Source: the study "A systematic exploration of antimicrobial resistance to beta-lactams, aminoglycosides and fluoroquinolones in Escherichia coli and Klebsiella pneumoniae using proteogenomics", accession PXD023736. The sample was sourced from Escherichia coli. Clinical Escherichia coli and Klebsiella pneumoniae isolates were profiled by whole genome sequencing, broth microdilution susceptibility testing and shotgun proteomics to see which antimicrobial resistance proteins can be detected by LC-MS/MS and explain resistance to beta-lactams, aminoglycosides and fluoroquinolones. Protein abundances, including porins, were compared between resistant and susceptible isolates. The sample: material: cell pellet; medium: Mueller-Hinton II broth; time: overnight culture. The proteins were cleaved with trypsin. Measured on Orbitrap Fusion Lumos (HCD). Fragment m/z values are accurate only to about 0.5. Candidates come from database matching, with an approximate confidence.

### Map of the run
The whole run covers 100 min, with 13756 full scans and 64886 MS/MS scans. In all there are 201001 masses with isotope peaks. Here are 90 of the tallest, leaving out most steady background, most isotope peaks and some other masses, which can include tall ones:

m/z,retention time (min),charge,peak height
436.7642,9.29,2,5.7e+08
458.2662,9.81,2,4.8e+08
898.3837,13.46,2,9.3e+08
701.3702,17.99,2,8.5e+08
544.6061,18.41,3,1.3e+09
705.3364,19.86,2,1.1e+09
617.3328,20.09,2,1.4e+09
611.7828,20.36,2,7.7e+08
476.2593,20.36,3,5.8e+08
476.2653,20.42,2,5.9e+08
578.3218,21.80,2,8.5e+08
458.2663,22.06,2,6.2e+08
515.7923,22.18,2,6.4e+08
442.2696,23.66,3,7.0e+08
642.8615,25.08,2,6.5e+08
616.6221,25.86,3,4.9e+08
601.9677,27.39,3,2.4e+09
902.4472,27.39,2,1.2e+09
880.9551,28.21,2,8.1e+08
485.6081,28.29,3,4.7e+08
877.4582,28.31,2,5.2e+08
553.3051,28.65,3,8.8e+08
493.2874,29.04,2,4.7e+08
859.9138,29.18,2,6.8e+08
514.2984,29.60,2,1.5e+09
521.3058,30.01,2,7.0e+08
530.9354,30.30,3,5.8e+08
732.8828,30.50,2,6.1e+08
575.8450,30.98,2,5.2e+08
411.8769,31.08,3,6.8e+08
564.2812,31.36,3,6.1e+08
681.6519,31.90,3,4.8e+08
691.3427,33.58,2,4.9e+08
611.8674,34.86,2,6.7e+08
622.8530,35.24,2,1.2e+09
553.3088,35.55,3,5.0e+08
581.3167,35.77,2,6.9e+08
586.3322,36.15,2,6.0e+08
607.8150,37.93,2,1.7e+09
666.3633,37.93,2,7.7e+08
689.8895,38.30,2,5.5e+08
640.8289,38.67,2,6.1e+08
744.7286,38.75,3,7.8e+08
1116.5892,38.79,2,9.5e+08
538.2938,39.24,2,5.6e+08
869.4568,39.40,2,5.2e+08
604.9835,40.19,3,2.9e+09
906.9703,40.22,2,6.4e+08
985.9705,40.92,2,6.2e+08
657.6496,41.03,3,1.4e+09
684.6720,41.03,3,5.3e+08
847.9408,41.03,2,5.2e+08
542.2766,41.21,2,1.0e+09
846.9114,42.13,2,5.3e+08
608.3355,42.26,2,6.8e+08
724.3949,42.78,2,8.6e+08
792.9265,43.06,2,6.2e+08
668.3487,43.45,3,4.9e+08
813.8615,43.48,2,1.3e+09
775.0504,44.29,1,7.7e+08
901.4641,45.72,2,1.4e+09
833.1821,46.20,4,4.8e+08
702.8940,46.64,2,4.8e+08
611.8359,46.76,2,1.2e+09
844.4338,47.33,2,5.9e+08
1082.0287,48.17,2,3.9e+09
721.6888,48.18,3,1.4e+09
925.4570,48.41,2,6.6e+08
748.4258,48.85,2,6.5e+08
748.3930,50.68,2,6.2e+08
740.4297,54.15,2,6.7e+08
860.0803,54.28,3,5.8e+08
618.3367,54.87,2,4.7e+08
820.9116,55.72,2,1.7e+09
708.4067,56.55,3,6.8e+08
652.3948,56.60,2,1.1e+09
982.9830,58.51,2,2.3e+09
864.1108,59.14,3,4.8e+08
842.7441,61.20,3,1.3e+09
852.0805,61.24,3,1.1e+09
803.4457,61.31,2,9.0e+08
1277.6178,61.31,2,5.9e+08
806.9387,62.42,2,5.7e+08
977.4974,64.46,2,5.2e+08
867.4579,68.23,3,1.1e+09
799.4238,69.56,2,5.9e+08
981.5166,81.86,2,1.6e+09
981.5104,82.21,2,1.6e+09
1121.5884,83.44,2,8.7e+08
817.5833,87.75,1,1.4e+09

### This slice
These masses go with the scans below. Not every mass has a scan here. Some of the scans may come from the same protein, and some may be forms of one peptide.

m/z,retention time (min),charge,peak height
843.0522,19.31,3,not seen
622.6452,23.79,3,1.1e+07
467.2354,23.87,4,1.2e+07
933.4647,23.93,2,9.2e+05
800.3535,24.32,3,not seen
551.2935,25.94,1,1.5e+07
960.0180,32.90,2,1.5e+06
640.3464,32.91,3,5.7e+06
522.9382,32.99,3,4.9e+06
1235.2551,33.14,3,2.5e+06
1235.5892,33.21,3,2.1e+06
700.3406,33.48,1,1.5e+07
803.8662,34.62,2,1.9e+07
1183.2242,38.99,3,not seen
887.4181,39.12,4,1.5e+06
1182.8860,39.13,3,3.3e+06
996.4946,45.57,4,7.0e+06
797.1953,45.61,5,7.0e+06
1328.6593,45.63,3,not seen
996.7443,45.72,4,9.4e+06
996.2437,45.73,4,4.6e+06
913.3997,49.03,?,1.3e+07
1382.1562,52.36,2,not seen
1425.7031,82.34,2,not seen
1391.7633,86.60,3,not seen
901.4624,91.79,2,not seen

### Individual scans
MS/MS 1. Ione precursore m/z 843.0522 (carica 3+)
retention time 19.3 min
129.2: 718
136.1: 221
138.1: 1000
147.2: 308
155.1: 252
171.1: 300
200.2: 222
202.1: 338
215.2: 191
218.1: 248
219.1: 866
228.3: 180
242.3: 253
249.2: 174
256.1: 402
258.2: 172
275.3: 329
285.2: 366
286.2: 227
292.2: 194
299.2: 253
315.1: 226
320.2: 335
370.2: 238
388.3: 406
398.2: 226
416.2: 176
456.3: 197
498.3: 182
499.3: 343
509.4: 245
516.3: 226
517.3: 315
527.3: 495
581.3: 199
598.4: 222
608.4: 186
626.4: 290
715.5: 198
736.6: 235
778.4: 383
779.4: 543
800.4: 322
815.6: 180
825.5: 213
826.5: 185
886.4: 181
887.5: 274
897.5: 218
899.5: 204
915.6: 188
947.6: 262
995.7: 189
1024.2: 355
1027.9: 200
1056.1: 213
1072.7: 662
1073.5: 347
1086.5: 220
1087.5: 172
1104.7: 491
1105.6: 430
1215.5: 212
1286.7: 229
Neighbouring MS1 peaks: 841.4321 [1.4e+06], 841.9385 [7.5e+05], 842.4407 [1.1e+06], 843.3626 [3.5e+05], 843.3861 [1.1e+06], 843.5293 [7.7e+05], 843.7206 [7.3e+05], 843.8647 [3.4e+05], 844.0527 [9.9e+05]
Peak assignments:
129.2 y1-H2O
138.1 y2++
147.2 y1
219.1 b2
258.2 y2-NH3
275.3 y2
292.2 a3
320.2 b3
388.3 y3
456.3 b5-H2O
499.3 y12+++
517.3 y4
598.4 y15+++
779.4 y6
947.6 y16++
1027.9 y17++
1056.1 y18++
1104.7 y19++
Best candidate: AM[Oxidation]TPGC[Carbamidomethyl]TVQAC[Carbamidomethyl]GLRDNM[Oxidation]DELKK
Est. probability: 90%
Protein: Putative peroxiredoxin bcp (bcp, P0AE54)

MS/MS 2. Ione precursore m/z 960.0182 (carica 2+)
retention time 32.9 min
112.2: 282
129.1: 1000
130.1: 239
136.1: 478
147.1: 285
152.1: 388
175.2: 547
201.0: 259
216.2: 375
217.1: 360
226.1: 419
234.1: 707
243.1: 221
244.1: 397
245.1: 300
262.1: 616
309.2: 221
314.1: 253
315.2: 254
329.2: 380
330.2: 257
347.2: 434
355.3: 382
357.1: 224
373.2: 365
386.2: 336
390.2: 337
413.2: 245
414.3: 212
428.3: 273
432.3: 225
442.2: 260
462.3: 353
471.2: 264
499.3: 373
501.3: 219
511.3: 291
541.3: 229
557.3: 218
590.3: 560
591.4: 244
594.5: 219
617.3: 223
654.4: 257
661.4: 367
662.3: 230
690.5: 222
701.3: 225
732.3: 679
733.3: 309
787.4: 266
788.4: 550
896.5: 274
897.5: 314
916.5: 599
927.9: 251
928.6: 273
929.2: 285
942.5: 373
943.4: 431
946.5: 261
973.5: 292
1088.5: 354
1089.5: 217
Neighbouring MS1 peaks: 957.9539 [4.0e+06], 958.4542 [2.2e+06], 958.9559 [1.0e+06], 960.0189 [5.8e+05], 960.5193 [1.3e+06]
Peak assignments:
129.1 y1-H2O
147.1 y1
234.1 y2
244.1 b2-H2O
262.1 b2
347.2 y3
373.2 b3-NH3
390.2 b3
462.3 y4
590.3 y6
591.4 y6 13C
594.5 b10++
661.4 y7
701.3 b6-NH3
732.3 y8
733.3 y8 13C
928.6 b8-H2O
946.5 b8
973.5 y10
1088.5 y11
1089.5 y11 13C
Best candidate: M[Oxidation]NKSQLIDKIAAGADISK
Est. probability: 99%
Protein: DNA-binding protein HU-beta (hupB, P0ACF6)

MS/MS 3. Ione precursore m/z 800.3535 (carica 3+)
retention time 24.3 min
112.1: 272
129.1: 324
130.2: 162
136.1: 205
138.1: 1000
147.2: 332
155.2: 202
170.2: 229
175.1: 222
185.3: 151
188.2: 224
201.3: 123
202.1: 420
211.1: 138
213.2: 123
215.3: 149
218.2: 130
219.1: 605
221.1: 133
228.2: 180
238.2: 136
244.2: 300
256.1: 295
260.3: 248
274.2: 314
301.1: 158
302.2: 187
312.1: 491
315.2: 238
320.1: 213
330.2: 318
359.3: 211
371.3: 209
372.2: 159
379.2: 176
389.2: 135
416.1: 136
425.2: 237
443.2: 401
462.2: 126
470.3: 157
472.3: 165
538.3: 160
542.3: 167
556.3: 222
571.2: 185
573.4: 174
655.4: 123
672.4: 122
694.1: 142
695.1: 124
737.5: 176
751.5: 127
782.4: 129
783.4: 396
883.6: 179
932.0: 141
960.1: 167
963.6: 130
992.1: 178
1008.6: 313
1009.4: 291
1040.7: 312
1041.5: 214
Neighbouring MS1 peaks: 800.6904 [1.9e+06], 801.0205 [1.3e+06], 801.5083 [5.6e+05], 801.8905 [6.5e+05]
Relative to scan 1, the neutral mass is about 128.10 Da lighter. Shared peaks include scan 1's b2, b3 and y1. Moved by the same mass, divided by the ion's charge: that scan's y3 to 260.3 (y2 here), y4 to 389.2 (y3 here), y16++ to 883.6 (y15++ here), y17++ to 963.6 (y16++ here), y18++ to 992.1 (y17++ here).
Peak assignments:
129.1 y1-H2O
147.2 y1
219.1 b2
260.3 y2
302.2 b3-H2O
320.1 b3
371.3 y3-H2O
389.2 y3
751.5 b14-H2O++
783.4 y13++
883.6 y15++
963.6 y16++
992.1 y17++
1040.7 y18++
Best candidate: AM[Oxidation]TPGC[Carbamidomethyl]TVQAC[Carbamidomethyl]GLRDNM[Oxidation]DELK
Est. probability: 90%
Protein: Putative peroxiredoxin bcp (bcp, P0AE54)

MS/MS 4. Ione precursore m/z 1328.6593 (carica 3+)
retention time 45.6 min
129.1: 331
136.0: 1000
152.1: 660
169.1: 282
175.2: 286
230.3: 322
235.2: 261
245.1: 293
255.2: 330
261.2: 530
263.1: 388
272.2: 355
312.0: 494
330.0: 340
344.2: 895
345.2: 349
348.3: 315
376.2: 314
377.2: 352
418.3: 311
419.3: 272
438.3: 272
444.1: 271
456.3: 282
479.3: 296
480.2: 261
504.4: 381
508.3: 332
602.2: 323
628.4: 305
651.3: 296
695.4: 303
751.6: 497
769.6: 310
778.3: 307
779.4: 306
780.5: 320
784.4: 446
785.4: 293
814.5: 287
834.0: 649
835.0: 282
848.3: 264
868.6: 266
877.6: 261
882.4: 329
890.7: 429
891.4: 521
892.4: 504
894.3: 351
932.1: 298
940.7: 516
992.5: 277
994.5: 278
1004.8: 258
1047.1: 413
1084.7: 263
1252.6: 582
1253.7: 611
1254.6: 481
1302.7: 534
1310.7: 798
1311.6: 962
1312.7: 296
Peak assignments:
129.1 y1-H2O
136.0 immonium Y
235.2 a2
245.1 b2-H2O
261.2 y2
263.1 b2
376.2 y3
504.4 y4
628.4 b5
651.3 y5
779.4 y6
784.4 b6
785.4 b6 13C
834.0 b14++
940.7 b16++
994.5 b8
1004.8 b17++
1084.7 y9
1252.6 y11
Best candidate: YVEVHRPLSAEEQQNVQTM[Oxidation]PYTLPAGFTQFKDNK as its M+2 isotope
Est. probability: 75%
Could also be: YVEVHRPLSAEEQQN[Deamidated]VQTM[Oxidation]PYTLPAGFTQFKDNK as its M+1 isotope (10%)
Protein: Probable L,D-transpeptidase YnhG (ynhG, P76193)

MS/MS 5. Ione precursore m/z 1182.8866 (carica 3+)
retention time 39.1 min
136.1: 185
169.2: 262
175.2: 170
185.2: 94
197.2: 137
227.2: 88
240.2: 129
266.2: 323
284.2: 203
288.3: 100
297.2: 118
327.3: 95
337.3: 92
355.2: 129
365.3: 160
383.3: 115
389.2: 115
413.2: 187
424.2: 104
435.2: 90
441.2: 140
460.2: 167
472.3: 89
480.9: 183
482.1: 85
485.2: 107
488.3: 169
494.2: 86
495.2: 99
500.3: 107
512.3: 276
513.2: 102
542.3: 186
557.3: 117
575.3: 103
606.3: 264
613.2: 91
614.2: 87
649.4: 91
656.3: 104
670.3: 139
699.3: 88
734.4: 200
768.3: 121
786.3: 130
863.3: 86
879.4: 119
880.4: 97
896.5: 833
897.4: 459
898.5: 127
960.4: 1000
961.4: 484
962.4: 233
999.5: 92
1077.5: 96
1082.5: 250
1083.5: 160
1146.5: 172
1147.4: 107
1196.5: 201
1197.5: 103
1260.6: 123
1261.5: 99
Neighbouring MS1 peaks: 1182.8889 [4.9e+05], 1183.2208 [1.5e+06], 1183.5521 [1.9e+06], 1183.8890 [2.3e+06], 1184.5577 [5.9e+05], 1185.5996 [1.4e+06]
Peak assignments:
136.1 immonium Y
175.2 y1
288.3 y2
389.2 b4
435.2 y3
480.9 y8++
488.3 b5
575.3 b6
606.3 y5
656.3 b7-H2O
734.4 y6
863.3 y7
960.4 y8
961.4 y8 13C
1077.5 b12
1146.5 y10
1147.4 y10 13C
1260.6 y11
1261.5 y11 13C
Best candidate: AGYPVSVSSGATPAASNAPSVESAQNGEPEQGNM[Oxidation]LR
Est. probability: 90%
Protein: Probable L,D-transpeptidase YnhG (ynhG, P76193)

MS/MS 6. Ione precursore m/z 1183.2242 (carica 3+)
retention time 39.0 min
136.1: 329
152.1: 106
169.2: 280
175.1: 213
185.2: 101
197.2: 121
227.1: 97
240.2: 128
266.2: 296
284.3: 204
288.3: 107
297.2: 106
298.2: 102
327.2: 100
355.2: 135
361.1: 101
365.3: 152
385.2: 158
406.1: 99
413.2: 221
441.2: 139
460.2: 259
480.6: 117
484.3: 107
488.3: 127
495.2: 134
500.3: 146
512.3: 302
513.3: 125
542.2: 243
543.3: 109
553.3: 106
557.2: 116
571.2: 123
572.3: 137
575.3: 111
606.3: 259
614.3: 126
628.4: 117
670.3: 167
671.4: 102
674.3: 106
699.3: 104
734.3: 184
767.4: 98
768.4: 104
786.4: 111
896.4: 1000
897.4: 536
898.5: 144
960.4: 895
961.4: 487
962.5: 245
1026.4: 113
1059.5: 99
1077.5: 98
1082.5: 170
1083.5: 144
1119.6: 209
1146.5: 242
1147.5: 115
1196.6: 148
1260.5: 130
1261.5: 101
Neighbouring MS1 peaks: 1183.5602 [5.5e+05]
Peak assignments:
136.1 immonium Y
175.1 y1
288.3 y2
361.1 a4
460.2 a5
488.3 b5
557.2 b6-H2O
575.3 b6
606.3 y5
674.3 b7
734.3 y6
960.4 y8
961.4 y8 13C
1059.5 b12-H2O
1077.5 b12
1146.5 y10
1147.5 y10 13C
1260.5 y11
1261.5 y11 13C
Best candidate: AGYPVSVSSGATPAASNAPSVESAQNGEPEQGNM[Oxidation]LR as its M+1 isotope
Est. probability: 75%
Could also be: AGYPVSVSSGATPAASNAPSVESAQN[Deamidated]GEPEQGNM[Oxidation]LR (10%)
Protein: Probable L,D-transpeptidase YnhG (ynhG, P76193)

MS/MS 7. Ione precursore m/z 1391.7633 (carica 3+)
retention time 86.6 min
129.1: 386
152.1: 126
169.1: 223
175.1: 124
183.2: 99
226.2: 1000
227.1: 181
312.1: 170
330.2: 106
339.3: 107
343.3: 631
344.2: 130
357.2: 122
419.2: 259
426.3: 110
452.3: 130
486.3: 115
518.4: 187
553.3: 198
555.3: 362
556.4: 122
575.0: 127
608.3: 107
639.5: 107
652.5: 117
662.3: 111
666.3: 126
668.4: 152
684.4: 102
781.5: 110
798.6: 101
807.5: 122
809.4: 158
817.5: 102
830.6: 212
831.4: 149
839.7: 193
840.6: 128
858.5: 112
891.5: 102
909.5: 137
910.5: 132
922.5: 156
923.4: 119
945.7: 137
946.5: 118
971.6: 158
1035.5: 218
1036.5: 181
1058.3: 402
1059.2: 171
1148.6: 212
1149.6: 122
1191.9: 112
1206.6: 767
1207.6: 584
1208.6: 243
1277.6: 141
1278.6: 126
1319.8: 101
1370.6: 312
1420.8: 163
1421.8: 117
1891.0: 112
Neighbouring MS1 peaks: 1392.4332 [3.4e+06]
Peak assignments:
129.1 a1
175.1 y1
343.3 y3
419.2 b3
518.4 b9++
555.3 y5
556.4 y5 13C
575.0 b10++
639.5 b11++
662.3 b6
668.4 y6
781.5 y7
809.4 b7
839.7 b15++
922.5 b8
945.7 y18++
1035.5 b9
1036.5 b9 13C
1058.3 y20++
1148.6 b10
1149.6 b10 13C
1191.9 y23++
1206.6 y11
1207.6 y11 13C
1277.6 b11
1278.6 b11 13C
1319.8 y12
1420.8 y13
1421.8 y13 13C
Best candidate: RFDTAAM[Oxidation]LILEANNTIAPVPKPGTTITIPSQLLLPDAPR as its M+1 isotope
Est. probability: 70%
Could also be: RFDTAAM[Oxidation]LILEANN[Deamidated]TIAPVPKPGTTITIPSQLLLPDAPR (15%); RFDTAAM[Oxidation]LILEAN[Deamidated]NTIAPVPKPGTTITIPSQLLLPDAPR (15%)
Protein: Probable L,D-transpeptidase YnhG (ynhG, P76193)

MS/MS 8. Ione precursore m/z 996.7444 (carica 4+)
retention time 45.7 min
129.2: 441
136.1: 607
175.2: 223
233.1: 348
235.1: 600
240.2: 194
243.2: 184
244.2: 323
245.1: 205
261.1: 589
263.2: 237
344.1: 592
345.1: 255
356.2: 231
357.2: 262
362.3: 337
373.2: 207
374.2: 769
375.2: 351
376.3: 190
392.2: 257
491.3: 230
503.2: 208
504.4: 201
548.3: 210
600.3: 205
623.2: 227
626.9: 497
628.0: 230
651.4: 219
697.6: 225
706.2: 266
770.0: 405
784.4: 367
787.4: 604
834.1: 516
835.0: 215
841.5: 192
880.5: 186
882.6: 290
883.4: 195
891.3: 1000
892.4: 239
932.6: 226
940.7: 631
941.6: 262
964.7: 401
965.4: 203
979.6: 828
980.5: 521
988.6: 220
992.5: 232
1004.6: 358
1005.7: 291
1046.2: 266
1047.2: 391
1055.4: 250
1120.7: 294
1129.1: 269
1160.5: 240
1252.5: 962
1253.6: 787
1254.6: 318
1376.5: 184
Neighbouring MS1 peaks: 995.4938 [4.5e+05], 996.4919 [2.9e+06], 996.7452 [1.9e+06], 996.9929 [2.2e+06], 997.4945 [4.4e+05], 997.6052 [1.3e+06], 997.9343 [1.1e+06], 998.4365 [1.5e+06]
Peak assignments:
129.2 y1-H2O
136.1 immonium Y
235.1 a2
243.2 y2-H2O
261.1 y2
263.2 b2
374.2 b3-H2O
392.2 b3
491.3 b4
600.3 a5
626.9 y11++
651.4 y5
706.2 b12++
770.0 b13++
784.4 b6
834.1 b14++
880.5 y7
891.3 b15++
940.7 b16++
1004.6 b17++
1046.2 b18-H2O++
1055.4 b18++
1160.5 b30+++
1252.5 y11
1253.6 y11 13C
Best candidate: YVEVHRPLSAEEQQNVQTM[Oxidation]PYTLPAGFTQFKDNK as its M+2 isotope
Est. probability: 80%
Could also be: YVEVHRPLSAEEQQN[Deamidated]VQTM[Oxidation]PYTLPAGFTQFKDNK as its M+1 isotope (10%)
Protein: Probable L,D-transpeptidase YnhG (ynhG, P76193)

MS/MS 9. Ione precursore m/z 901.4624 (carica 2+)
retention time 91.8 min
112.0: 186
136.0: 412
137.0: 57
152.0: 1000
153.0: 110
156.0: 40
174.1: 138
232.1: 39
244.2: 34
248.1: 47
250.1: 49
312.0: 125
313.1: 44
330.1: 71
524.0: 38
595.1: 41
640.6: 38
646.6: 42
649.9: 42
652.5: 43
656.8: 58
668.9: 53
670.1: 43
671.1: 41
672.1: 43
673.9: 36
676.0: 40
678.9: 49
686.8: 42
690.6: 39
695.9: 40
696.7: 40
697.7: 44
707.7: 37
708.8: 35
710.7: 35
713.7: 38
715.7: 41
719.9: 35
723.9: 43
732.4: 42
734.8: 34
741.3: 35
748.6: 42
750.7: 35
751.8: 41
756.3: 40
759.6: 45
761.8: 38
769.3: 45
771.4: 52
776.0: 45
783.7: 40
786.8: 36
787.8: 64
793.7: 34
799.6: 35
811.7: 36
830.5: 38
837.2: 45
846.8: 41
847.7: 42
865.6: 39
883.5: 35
Peak assignments: nothing assigned
Best candidate: none found

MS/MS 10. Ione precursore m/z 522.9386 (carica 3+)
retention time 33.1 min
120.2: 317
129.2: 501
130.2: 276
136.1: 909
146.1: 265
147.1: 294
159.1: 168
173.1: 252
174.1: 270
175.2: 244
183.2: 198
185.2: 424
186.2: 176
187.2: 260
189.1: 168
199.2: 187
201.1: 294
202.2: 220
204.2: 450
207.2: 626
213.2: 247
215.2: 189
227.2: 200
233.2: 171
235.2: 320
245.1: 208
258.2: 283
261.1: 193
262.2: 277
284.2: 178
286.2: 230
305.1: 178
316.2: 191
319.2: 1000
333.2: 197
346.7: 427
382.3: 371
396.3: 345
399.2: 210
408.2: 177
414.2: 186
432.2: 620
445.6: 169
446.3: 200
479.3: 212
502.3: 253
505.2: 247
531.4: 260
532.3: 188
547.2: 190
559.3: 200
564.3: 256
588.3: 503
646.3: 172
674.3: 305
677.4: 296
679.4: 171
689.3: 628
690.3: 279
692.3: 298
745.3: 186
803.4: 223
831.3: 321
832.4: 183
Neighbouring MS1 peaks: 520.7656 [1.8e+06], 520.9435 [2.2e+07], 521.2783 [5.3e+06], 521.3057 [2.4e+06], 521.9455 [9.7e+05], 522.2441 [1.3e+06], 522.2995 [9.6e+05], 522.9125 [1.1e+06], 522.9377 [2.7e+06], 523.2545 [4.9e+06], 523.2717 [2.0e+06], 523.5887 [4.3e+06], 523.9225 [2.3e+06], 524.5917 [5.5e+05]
Peak assignments:
129.2 y1-H2O
147.1 y1
189.1 b2
346.7 b6++
396.3 b7++
432.2 y3-H2O
502.3 b9++
559.3 b10++ or b5-H2O
564.3 y4 or y9++
677.4 y5
692.3 b6
Best candidate: TSNHHDVVLNW[Trp->Kynurenin]LK
Est. probability: 75%
Protein: Putative peroxiredoxin bcp (bcp, P0AE54), if the peptide is right

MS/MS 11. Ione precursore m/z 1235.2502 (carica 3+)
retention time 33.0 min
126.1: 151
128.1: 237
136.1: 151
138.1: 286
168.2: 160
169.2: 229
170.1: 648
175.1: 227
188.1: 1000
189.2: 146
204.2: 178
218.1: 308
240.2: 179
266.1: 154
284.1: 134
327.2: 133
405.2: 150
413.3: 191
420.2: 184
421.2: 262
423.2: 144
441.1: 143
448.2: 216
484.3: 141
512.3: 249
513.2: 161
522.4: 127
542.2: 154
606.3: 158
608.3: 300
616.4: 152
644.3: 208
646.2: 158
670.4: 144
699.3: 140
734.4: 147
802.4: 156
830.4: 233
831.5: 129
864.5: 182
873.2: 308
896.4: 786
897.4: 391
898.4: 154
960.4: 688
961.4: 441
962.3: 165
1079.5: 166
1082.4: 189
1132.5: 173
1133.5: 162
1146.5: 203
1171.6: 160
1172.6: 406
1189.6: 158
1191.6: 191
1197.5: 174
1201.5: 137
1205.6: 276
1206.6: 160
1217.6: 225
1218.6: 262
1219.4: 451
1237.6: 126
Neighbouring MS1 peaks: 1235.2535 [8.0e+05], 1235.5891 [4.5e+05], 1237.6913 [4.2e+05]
Peak assignments:
136.1 immonium Y
175.1 y1
218.1 y3++
420.2 a4
448.2 b4
606.3 y5
616.4 a6
644.3 b6
734.4 y6
802.4 a8
830.4 b8
831.5 b8 13C
873.2 b19++
960.4 y8
961.4 y8 13C
1079.5 b23++
1132.5 b12
1146.5 y10
1205.6 a13
Best candidate: RAGYPVSVSSGATPAASNAPSVESAQN[Deamidated]GEPEQGNM[Oxidation]LR
Est. probability: 45%
Could also be: RAGYPVSVSSGATPAASNAPSVESAQNGEPEQGNM[Oxidation]LR as its M+1 isotope (20%); RAGYPVSVSSGATPAASN[Deamidated]APSVESAQNGEPEQGNM[Oxidation]LR (20%)
Protein: Probable L,D-transpeptidase YnhG (ynhG, P76193)

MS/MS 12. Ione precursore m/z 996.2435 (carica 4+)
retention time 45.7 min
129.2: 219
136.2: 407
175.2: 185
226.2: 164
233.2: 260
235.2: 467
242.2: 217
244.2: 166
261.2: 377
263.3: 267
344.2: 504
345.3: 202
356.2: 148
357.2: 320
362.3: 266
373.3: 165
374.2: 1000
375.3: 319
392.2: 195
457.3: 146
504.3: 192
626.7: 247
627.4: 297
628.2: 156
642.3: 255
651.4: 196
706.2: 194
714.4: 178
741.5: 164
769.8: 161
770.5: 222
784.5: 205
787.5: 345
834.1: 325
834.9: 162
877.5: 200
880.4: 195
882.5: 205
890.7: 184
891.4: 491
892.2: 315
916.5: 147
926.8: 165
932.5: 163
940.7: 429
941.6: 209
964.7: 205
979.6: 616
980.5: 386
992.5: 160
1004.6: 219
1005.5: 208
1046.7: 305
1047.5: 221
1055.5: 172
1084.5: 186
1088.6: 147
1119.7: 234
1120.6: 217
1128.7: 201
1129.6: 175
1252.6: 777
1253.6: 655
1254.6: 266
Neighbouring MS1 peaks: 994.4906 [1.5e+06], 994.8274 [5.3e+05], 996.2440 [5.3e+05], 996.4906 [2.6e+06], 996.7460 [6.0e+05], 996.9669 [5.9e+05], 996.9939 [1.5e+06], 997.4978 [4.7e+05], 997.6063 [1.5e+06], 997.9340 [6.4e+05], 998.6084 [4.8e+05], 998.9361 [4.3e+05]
Peak assignments:
136.2 immonium Y
235.2 a2
244.2 y2-NH3
261.2 y2
263.3 b2
374.2 b3-H2O
375.3 b3-H2O 13C
392.2 b3
504.3 y4
651.4 y5
706.2 b12++
784.5 b6
834.1 b14++
880.4 y7
891.4 b15++
940.7 b16++
1004.6 b17++
1055.5 b18++
1084.5 y9
1119.7 b19-H2O++
1128.7 b19++
1252.6 y11
1253.6 y11 13C
Best candidate: YVEVHRPLSAEEQQNVQTM[Oxidation]PYTLPAGFTQFKDNK
Est. probability: 99%
Protein: Probable L,D-transpeptidase YnhG (ynhG, P76193)

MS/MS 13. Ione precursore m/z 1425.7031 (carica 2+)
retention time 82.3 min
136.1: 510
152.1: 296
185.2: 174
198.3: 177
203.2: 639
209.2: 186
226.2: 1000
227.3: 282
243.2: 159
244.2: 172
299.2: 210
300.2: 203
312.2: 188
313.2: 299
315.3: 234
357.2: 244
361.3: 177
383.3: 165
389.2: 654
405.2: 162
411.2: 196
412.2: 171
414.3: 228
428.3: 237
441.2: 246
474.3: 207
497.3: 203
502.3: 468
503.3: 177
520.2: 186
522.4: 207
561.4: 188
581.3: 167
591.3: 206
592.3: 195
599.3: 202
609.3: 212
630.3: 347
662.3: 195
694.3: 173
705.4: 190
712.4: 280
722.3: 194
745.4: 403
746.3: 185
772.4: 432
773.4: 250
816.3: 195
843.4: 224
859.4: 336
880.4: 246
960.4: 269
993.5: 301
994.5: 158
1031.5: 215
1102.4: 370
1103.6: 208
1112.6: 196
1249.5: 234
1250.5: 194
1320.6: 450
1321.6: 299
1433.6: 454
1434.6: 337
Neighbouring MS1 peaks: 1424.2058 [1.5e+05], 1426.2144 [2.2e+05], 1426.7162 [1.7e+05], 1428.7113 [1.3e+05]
Peak assignments:
203.2 y2
299.2 a2
313.2 y3-H2O
441.2 b3
520.2 b4-H2O
581.3 a5
591.3 b5-H2O
609.3 b5
694.3 a6
705.4 b6-NH3
722.3 b6
859.4 b7
960.4 b8
1031.5 b9
1102.4 b10
1103.6 b10 13C
1249.5 b11
1250.5 b11 13C
1320.6 y12 or b12
1433.6 b13
1434.6 b13 13C
Best candidate: YYNPAIHTAAFALPQYLQDALASQPS
Est. probability: 90%
Protein: Polyamine aminopropyltransferase (speE, P09158)

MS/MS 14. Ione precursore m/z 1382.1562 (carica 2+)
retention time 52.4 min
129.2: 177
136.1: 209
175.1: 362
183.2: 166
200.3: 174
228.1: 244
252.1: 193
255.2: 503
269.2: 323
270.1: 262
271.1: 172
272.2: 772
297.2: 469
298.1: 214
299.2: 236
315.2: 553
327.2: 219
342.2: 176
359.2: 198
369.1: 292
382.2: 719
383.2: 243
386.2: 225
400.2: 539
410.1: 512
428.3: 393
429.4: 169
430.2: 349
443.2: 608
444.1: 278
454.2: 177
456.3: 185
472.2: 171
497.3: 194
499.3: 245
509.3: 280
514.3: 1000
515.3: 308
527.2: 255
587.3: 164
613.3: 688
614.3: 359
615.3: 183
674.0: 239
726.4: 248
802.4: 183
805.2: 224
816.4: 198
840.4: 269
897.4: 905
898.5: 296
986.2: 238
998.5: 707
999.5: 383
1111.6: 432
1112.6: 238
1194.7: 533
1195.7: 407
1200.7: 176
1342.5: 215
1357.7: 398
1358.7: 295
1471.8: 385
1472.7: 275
Peak assignments:
136.1 immonium Y
175.1 y1
183.2 b2-H2O
272.2 y2
297.2 b4-H2O
315.2 b4
369.1 y3-NH3
386.2 y3
400.2 a5
410.1 b5-H2O
428.3 b5
443.2 y4
497.3 y5-NH3
499.3 a6
509.3 b6-H2O
514.3 y5
515.3 y5 13C
527.2 b6
613.3 y6
726.4 y7
840.4 y8
897.4 y9
898.5 y9 13C
998.5 y10
999.5 y10 13C
1111.6 y11
1112.6 y11 13C
1342.5 b14
Best candidate: EAGGIVSDFTGGHNYM[Oxidation]LTGNIVAGNPR
Est. probability: 99%
Protein: Nus factor SuhB (suhB, P0ADG6)

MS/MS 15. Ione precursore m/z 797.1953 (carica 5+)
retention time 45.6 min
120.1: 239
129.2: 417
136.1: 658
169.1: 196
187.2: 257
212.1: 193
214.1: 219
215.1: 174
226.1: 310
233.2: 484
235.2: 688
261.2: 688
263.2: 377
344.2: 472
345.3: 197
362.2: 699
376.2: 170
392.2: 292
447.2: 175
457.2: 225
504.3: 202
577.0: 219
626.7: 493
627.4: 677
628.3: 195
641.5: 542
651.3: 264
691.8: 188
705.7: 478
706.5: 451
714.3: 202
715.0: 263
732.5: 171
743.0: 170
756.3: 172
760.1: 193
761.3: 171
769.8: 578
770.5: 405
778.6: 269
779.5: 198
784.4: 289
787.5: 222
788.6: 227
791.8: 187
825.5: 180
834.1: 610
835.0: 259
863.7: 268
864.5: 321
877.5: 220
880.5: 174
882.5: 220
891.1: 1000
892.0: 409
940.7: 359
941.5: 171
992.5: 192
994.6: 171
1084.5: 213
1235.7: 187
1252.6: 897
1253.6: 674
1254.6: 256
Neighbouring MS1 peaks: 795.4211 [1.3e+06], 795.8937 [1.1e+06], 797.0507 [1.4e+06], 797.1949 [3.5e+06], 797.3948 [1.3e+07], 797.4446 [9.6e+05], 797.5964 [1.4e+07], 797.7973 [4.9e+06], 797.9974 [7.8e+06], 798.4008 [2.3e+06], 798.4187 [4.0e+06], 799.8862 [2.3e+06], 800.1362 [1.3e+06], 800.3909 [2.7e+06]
The same neutral mass as scan 12, at another charge and at about the same time. The peaks in common include that scan's b15++, b16++, y2, y4, y5, y7, y9 and y11.
Peak assignments:
120.1 immonium F
129.2 y1-H2O
136.1 immonium Y
235.2 a2
261.2 y2
263.2 b2
376.2 y3
392.2 b3
504.3 y4
577.0 b10++
641.5 b11++
651.3 y5
705.7 b12++
769.8 b13++
779.5 y6
784.4 b6
834.1 b14++
880.5 y7
891.1 b15++
940.7 b16++
994.6 b8
1084.5 y9
1252.6 y11
1253.6 y11 13C
Best candidate: YVEVHRPLSAEEQQNVQTM[Oxidation]PYTLPAGFTQFKDNK
Est. probability: 99%
Protein: Probable L,D-transpeptidase YnhG (ynhG, P76193)

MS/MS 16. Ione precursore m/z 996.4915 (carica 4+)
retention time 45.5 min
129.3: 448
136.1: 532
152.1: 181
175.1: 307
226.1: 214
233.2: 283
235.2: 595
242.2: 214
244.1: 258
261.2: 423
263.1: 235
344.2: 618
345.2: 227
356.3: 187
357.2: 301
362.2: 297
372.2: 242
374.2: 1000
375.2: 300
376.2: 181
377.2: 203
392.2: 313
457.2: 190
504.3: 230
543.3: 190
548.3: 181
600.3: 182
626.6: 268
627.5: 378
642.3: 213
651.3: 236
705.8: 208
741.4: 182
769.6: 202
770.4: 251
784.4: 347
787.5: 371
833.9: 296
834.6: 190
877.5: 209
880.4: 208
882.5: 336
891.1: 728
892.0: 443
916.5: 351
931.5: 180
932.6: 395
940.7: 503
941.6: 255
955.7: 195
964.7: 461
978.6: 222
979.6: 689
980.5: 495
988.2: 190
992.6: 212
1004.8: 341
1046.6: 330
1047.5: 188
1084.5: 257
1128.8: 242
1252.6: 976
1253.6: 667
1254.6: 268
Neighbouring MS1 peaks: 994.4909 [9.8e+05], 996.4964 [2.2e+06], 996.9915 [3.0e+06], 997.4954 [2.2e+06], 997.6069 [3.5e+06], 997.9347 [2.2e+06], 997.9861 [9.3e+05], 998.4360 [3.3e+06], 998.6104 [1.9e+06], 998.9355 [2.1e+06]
Peak assignments:
129.3 y1-H2O
136.1 immonium Y
235.2 a2
244.1 y2-NH3
261.2 y2
263.1 b2
374.2 b3-H2O
375.2 b3-H2O 13C
392.2 b3
504.3 y4
600.3 a5
651.3 y5
705.8 b12++
784.4 b6
880.4 y7
891.1 b15++
940.7 b16++
988.2 y17++
1004.8 b17++
1084.5 y9
1128.8 b19++
1252.6 y11
1253.6 y11 13C
Best candidate: YVEVHRPLSAEEQQNVQTM[Oxidation]PYTLPAGFTQFKDNK as its M+1 isotope
Est. probability: 75%
Could also be: YVEVHRPLSAEEQQN[Deamidated]VQTM[Oxidation]PYTLPAGFTQFKDNK (5%)
Protein: Probable L,D-transpeptidase YnhG (ynhG, P76193), if the peptide is right

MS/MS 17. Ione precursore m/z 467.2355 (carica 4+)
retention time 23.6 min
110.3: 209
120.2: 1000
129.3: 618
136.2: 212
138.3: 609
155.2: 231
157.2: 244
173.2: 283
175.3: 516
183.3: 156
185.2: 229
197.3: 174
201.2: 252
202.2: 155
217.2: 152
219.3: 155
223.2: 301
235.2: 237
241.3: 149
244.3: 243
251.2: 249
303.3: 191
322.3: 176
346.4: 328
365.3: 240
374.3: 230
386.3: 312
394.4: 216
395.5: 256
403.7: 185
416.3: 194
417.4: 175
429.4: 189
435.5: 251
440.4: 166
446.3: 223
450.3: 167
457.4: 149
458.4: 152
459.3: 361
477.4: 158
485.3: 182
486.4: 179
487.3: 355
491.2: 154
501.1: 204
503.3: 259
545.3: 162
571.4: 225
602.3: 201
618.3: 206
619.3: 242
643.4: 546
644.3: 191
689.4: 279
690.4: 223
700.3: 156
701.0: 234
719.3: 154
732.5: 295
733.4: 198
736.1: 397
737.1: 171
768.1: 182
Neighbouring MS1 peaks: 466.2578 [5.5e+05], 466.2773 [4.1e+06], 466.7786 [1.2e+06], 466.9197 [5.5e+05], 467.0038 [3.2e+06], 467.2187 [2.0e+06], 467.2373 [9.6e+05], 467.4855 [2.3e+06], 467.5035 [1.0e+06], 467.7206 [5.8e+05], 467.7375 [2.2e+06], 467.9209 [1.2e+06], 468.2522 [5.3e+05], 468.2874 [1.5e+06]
Peak assignments:
175.3 y1
303.3 y2
416.3 y3
459.3 b8-H2O++
487.3 y4
602.3 y5
689.4 y6
732.5 y12++
768.1 y13++
Best candidate: AM[Oxidation]LANM[Oxidation]RDELSDALKR
Est. probability: 99%
Protein: Nus factor SuhB (suhB, P0ADG6)

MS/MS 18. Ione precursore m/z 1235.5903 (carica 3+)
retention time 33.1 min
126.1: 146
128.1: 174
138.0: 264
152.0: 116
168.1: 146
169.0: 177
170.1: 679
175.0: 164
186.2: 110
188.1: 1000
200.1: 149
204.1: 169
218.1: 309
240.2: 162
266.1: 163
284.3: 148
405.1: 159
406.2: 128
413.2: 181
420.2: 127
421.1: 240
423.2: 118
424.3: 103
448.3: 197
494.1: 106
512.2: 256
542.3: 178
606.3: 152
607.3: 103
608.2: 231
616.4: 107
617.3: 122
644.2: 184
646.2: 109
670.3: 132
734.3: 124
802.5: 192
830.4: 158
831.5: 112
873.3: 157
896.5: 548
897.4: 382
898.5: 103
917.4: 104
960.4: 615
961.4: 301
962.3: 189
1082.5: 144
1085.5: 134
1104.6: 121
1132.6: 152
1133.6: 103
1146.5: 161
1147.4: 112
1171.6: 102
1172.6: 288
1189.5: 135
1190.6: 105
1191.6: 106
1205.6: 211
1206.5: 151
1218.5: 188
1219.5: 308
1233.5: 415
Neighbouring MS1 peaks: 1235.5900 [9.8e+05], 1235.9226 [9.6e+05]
Peak assignments:
175.0 y1
200.1 a2
218.1 y3++
420.2 a4
448.3 b4
606.3 y5
617.3 b13++
644.2 b6
734.3 y6
830.4 b8
873.3 b19++
917.4 b9
960.4 y8
961.4 y8 13C
1132.6 b12
1133.6 b12 13C
1146.5 y10
1147.4 y10 13C
1205.6 a13
1233.5 b13
Best candidate: RAGYPVSVSSGATPAASNAPSVESAQNGEPEQGNM[Oxidation]LR as its M+2 isotope
Est. probability: 65%
Could also be: RAGYPVSVSSGATPAASNAPSVESAQN[Deamidated]GEPEQGNM[Oxidation]LR as its M+1 isotope (20%)
Protein: Probable L,D-transpeptidase YnhG (ynhG, P76193)

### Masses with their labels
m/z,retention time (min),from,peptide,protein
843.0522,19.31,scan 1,AM[Oxidation]TPGC[Carbamidomethyl]TVQAC[Carbamidomethyl]GLRDNM[Oxidation]DELKK,bcp
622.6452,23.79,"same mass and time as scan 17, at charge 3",AM[Oxidation]LANM[Oxidation]RDELSDALKR,suhB
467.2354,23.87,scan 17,AM[Oxidation]LANM[Oxidation]RDELSDALKR,suhB
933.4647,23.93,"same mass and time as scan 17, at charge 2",AM[Oxidation]LANM[Oxidation]RDELSDALKR,suhB
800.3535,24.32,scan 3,AM[Oxidation]TPGC[Carbamidomethyl]TVQAC[Carbamidomethyl]GLRDNM[Oxidation]DELK,bcp
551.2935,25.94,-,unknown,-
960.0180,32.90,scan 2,M[Oxidation]NKSQLIDKIAAGADISK,hupB
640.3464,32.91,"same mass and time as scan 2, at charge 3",M[Oxidation]NKSQLIDKIAAGADISK,hupB
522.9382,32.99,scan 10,TSNHHDVVLNW[Trp->Kynurenin]LK (uncertain),"bcp, if the peptide is right"
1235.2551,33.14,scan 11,RAGYPVSVSSGATPAASNAPSVESAQN[Deamidated]GEPEQGNM[Oxidation]LR (uncertain),ynhG
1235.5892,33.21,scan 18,RAGYPVSVSSGATPAASNAPSVESAQNGEPEQGNM[Oxidation]LR as its M+2 isotope (uncertain),ynhG
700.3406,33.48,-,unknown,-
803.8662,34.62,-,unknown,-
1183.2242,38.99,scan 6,AGYPVSVSSGATPAASNAPSVESAQNGEPEQGNM[Oxidation]LR as its M+1 isotope (uncertain),ynhG
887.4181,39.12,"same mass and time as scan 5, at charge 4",AGYPVSVSSGATPAASNAPSVESAQNGEPEQGNM[Oxidation]LR,ynhG
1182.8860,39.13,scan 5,AGYPVSVSSGATPAASNAPSVESAQNGEPEQGNM[Oxidation]LR,ynhG
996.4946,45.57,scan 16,YVEVHRPLSAEEQQNVQTM[Oxidation]PYTLPAGFTQFKDNK as its M+1 isotope (uncertain),"ynhG, if the peptide is right"
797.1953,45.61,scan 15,YVEVHRPLSAEEQQNVQTM[Oxidation]PYTLPAGFTQFKDNK,ynhG
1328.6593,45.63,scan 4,YVEVHRPLSAEEQQNVQTM[Oxidation]PYTLPAGFTQFKDNK as its M+2 isotope (uncertain),ynhG
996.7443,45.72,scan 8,YVEVHRPLSAEEQQNVQTM[Oxidation]PYTLPAGFTQFKDNK as its M+2 isotope (uncertain),ynhG
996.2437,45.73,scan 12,YVEVHRPLSAEEQQNVQTM[Oxidation]PYTLPAGFTQFKDNK,ynhG
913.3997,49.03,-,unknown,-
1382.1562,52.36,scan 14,EAGGIVSDFTGGHNYM[Oxidation]LTGNIVAGNPR,suhB
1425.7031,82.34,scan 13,YYNPAIHTAAFALPQYLQDALASQPS,speE
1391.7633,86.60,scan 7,RFDTAAM[Oxidation]LILEANNTIAPVPKPGTTITIPSQLLLPDAPR as its M+1 isotope (uncertain),ynhG
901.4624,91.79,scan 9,unknown,-

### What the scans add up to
- Scans 1 and 3: 2 peptides of Putative peroxiredoxin bcp (bcp, P0AE54). These scans cover residues 41-62 of its 156 residues. Scan 10 may belong here too.
- Scans 4, 5, 6, 7, 8, 11, 12, 15 and 18: 4 peptides of Probable L,D-transpeptidase YnhG (ynhG, P76193). These scans cover residues 57-95, 248-281 and 295-331 of its 334 residues. Scan 16 may belong here too.
- Scans 14 and 17: 2 peptides of Nus factor SuhB (suhB, P0ADG6). These scans cover residues 222-248 and 252-267 of its 267 residues.